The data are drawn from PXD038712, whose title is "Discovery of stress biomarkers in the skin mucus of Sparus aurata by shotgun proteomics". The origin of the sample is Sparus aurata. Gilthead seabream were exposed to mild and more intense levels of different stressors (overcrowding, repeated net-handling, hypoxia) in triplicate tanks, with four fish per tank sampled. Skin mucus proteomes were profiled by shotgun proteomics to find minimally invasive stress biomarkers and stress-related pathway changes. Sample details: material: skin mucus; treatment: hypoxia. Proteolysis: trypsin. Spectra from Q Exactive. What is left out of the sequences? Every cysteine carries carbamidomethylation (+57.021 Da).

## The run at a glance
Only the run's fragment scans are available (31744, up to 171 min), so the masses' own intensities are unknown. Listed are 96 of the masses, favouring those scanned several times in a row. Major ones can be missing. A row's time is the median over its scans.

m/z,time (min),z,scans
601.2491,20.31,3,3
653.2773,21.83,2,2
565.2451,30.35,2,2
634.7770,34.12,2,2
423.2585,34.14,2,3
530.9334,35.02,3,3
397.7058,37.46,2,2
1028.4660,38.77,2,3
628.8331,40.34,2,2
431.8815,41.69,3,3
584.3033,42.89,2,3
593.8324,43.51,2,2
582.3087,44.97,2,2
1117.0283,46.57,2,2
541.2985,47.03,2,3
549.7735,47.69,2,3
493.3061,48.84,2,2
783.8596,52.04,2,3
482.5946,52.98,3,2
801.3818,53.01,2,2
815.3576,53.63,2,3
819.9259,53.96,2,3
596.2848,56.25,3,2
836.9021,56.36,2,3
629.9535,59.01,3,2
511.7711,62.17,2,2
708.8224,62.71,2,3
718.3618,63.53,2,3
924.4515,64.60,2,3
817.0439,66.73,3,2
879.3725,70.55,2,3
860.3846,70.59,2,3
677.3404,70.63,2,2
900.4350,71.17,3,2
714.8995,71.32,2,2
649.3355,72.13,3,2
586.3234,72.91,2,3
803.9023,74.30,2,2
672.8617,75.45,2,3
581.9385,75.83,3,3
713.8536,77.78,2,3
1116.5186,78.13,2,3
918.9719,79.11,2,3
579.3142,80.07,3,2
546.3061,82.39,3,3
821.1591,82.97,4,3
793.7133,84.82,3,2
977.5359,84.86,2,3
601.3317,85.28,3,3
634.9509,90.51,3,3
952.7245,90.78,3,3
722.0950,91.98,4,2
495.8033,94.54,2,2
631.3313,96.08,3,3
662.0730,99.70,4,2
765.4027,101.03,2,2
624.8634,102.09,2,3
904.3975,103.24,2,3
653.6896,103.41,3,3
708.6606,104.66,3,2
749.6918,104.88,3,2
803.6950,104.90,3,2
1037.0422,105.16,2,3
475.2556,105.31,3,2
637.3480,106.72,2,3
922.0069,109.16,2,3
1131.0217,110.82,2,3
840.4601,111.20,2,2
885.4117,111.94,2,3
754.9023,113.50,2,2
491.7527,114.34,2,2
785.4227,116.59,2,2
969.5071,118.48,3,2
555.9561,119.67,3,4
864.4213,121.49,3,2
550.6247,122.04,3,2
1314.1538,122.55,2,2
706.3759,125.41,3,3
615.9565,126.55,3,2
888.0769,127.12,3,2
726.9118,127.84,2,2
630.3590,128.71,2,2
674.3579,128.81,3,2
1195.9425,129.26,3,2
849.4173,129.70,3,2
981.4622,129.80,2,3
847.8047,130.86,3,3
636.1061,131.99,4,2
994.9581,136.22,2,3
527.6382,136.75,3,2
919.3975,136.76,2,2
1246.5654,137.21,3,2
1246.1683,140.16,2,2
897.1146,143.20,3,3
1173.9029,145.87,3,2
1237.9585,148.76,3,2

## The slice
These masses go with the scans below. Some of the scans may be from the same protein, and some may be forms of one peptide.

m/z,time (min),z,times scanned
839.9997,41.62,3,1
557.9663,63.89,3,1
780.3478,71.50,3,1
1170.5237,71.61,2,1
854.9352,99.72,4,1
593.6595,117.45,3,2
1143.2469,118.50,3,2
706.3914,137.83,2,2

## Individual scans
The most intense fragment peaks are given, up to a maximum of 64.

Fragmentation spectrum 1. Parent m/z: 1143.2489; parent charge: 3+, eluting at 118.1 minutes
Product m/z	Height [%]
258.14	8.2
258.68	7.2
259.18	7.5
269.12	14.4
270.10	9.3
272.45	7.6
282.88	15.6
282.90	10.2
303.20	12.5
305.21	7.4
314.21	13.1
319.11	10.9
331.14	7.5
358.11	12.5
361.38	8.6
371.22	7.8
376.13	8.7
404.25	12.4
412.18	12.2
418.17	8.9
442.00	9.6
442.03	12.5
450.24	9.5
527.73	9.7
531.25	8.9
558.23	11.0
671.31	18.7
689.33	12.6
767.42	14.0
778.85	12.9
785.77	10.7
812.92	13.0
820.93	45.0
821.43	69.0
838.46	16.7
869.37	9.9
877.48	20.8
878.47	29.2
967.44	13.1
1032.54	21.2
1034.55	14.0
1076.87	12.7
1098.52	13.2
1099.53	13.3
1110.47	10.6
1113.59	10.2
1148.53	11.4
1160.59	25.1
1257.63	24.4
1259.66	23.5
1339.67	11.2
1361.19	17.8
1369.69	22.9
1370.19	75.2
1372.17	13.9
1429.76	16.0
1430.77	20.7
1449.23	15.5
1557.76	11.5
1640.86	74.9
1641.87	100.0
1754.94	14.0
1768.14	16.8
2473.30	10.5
What each peak is: nothing assigned
Best hit: no reliable match

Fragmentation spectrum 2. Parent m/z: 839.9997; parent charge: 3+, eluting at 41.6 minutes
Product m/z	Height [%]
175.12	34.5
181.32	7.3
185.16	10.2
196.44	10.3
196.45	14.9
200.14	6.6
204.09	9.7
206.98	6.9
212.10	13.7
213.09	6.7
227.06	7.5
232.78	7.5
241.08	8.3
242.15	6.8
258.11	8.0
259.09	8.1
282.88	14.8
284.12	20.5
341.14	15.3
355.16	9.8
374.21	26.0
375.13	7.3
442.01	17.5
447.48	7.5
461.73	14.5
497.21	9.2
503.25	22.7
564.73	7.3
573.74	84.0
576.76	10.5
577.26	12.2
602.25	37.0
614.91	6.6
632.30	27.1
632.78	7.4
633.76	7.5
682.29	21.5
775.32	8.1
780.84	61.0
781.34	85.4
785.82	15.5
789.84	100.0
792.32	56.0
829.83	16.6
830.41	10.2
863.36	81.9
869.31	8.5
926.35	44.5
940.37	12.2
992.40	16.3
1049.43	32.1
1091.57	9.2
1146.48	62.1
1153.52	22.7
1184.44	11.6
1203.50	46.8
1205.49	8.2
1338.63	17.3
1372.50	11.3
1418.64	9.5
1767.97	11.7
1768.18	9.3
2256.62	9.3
What each peak is: 175.12 -> y_1, 374.21 -> y_4, 503.25 -> y_5, 632.30 -> y_6, 792.32 -> y_7, 863.36 -> y_8, 992.40 -> y_9, 1049.43 -> y_10, 1146.48 -> y_11, 573.74 -> y_11^2+, 1203.50 -> y_12, 602.25 -> y_12^2+, 259.09 -> b_2, 940.37 -> b_12, 1184.44 -> b_14, 1372.50 -> b_16, 241.08 -> b_2-H2O, 212.10 -> int PGG, 258.11 -> int QE, 284.12 -> int EPG, 341.14 -> int EPGG, 355.16 -> int PGEA
Best hit: EEPGGGGGGGGQEDMGPGEACEEGAAR
ID confidence: high
From: G1 to S phase transition 1 (GSPT1, A0A671V0W5)

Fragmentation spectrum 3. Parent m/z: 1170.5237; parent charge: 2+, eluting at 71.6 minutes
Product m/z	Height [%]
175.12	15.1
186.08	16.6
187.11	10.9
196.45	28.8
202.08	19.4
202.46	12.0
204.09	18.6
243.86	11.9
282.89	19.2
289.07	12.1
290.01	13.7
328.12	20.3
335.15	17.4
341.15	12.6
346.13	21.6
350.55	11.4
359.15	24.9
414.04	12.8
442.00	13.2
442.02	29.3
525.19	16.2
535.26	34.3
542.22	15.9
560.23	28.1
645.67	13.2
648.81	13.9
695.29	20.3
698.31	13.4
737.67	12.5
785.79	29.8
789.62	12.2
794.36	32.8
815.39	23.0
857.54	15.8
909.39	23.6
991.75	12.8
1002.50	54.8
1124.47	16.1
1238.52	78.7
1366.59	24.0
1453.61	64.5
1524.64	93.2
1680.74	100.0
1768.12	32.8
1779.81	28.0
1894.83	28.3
What each peak is: 175.12 -> y_1, 335.15 -> y_2, 535.26 -> y_4, 695.29 -> y_5, 794.36 -> y_6, 909.39 -> y_7, 1124.47 -> y_10, 1238.52 -> y_12, 1366.59 -> y_13, 1453.61 -> y_14, 1524.64 -> y_15, 1680.74 -> y_17, 1779.81 -> y_18, 1894.83 -> y_19, 202.08 -> b_2, 346.13 -> b_4, 560.23 -> b_6, 815.39 -> b_9, 328.12 -> b_4-H2O, 542.22 -> b_6-H2O, 698.31 -> b_8-H2O, 359.15 -> int SGVD
Best hit: NSSGVDVGVASQGGGASDVCSLCR via the M+1 peak
ID confidence: high
From: Grass carp reovirus (GCRV)-induced gene 2p (A0A671Y0D0)

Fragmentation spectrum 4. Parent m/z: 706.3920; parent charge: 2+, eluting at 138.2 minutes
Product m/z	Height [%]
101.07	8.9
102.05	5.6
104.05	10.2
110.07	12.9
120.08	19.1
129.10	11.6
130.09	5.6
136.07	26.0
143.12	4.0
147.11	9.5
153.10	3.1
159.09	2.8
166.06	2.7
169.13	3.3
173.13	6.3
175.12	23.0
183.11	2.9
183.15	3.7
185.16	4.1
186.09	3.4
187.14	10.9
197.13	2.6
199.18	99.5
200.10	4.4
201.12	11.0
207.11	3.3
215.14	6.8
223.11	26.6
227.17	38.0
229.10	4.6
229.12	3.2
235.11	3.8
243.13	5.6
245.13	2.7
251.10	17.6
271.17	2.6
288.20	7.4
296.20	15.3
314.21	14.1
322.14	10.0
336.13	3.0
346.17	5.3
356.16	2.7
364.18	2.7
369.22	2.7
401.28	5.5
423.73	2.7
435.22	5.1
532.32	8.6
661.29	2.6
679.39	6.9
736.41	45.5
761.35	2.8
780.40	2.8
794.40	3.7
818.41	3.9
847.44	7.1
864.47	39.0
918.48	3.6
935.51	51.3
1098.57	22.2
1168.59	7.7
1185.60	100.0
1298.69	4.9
What each peak is: nothing assigned
Best hit: no confident match

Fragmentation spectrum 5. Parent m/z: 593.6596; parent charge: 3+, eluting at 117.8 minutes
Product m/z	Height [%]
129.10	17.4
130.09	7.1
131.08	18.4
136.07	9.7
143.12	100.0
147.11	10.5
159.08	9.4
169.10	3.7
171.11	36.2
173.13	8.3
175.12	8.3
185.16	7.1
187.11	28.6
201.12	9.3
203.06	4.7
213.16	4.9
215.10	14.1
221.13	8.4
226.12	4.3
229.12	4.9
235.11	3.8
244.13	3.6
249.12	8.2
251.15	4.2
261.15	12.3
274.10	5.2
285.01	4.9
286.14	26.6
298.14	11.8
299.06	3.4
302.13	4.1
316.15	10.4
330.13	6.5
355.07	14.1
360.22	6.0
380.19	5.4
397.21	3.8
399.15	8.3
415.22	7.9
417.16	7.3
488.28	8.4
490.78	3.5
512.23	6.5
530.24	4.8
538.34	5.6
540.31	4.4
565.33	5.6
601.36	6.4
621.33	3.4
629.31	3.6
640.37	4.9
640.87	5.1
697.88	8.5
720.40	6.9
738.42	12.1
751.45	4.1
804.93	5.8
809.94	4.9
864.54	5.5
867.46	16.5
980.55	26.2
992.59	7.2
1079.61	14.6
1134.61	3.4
What each peak is: nothing assigned
Best hit: none found

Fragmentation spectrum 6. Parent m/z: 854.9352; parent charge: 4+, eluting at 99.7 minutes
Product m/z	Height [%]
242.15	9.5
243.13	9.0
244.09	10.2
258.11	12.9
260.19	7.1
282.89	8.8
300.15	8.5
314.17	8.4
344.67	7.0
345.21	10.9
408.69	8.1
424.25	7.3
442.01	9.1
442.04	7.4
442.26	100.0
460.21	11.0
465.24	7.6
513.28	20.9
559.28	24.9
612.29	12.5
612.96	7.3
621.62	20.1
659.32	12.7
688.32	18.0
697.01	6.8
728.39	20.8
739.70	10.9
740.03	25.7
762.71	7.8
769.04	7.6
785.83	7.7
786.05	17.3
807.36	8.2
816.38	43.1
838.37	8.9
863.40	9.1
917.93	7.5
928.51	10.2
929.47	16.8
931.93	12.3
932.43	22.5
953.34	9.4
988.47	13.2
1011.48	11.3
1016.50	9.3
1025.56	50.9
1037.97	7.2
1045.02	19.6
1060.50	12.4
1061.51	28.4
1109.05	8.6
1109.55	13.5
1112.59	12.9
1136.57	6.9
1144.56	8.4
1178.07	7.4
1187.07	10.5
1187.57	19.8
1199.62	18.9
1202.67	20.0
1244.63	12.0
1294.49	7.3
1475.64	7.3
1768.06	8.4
What each peak is: nothing assigned
Best hit: unknown

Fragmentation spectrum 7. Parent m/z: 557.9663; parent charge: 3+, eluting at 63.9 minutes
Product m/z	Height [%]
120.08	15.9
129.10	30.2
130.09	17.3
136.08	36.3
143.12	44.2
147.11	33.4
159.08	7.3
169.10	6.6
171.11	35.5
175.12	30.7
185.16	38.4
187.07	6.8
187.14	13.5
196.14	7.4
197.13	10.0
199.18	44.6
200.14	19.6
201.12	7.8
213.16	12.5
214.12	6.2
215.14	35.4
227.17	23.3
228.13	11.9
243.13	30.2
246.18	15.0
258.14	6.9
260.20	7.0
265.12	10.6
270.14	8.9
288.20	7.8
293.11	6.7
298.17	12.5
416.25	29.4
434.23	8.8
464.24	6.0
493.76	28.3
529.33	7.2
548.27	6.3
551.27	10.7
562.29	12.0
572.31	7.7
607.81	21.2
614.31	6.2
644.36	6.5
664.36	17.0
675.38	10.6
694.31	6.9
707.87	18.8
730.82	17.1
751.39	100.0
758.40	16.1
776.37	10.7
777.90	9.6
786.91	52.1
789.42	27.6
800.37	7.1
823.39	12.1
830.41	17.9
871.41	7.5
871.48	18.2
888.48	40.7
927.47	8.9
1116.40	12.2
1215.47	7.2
What each peak is: 175.12 -> y_1, 830.41 -> y_7, 493.76 -> y_8^2+, 551.27 -> y_9^2+, 607.81 -> y_10^2+, 664.36 -> y_11^2+, 707.87 -> y_12^2+, 751.39 -> y_13^2+, 786.91 -> y_14^2+, 171.11 -> b_2, 258.14 -> b_3, 777.90 -> y_14-H2O^2+, 143.12 -> a_2, 120.08 -> immonium F
Best hit: VASSLIDRPAPNFER
ID confidence: high
From: Erythrocyte membrane protein band 4.1 like 2 (EPB41L2, A0A671Y5X0)
Probably co-isolated: LEINDLPATK (2+, m/z 557.31): 147.11 -> y_1, 243.13 -> b_2, 416.25 -> y_4, 529.33 -> y_5, 644.36 -> y_6, 758.40 -> y_7, 871.48 -> y_8

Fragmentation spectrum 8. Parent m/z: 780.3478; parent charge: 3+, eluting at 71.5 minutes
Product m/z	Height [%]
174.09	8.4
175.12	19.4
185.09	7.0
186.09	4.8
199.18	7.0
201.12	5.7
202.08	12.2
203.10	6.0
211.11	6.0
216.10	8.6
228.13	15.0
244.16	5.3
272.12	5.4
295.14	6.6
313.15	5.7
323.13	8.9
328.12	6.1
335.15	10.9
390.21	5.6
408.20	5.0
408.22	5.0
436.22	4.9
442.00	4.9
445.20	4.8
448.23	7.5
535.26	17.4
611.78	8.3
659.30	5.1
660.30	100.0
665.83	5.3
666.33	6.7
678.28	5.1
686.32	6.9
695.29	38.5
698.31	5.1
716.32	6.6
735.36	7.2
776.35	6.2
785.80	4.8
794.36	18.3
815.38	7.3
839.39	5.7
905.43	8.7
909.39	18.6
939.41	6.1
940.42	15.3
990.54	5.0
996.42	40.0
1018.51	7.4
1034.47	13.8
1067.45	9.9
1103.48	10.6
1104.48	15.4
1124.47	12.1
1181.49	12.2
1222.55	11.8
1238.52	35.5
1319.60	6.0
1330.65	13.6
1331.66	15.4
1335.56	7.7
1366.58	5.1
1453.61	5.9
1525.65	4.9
What each peak is: 175.12 -> y_1, 335.15 -> y_2, 448.23 -> y_3, 535.26 -> y_4, 695.29 -> y_5, 794.36 -> y_6, 909.39 -> y_7, 996.42 -> y_8, 1067.45 -> y_9, 1124.47 -> y_10, 1181.49 -> y_11, 1238.52 -> y_12, 1366.58 -> y_13, 1453.61 -> y_14, 202.08 -> b_2, 445.20 -> b_5, 659.30 -> b_7, 716.32 -> b_8, 815.38 -> b_9, 776.35 -> y_6-H2O, 939.41 -> y_19-NH3^2+, 1104.48 -> y_23-NH3^2+, 328.12 -> b_4-H2O, 698.31 -> b_8-H2O, 174.09 -> a_2, 186.09 -> int QG, 201.12 -> int SL, 216.10 -> int SQ, 228.13 -> int GVA, 272.12 -> int GVD
Best hit: NSSGVDVGVASQGGGASDVCSLCR
ID confidence: high
From: Grass carp reovirus (GCRV)-induced gene 2p (A0A671Y0D0)

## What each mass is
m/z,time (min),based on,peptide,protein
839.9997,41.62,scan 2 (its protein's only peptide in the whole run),EEPGGGGGGGGQEDMGPGEACEEGAAR,GSPT1 (rests on one peptide)
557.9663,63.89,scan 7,VASSLIDRPAPNFER,EPB41L2
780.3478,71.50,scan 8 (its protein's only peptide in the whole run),NSSGVDVGVASQGGGASDVCSLCR,Grass carp reovirus (GCRV)-induced gene 2p (A0A671Y0D0) (rests on one peptide)
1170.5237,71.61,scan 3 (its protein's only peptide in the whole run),NSSGVDVGVASQGGGASDVCSLCR via the M+1 peak,Grass carp reovirus (GCRV)-induced gene 2p (A0A671Y0D0) (rests on one peptide)
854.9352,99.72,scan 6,unlabelled,-
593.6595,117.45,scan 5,unlabelled,-
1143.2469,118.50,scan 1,unlabelled,-
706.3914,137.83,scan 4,unlabelled,-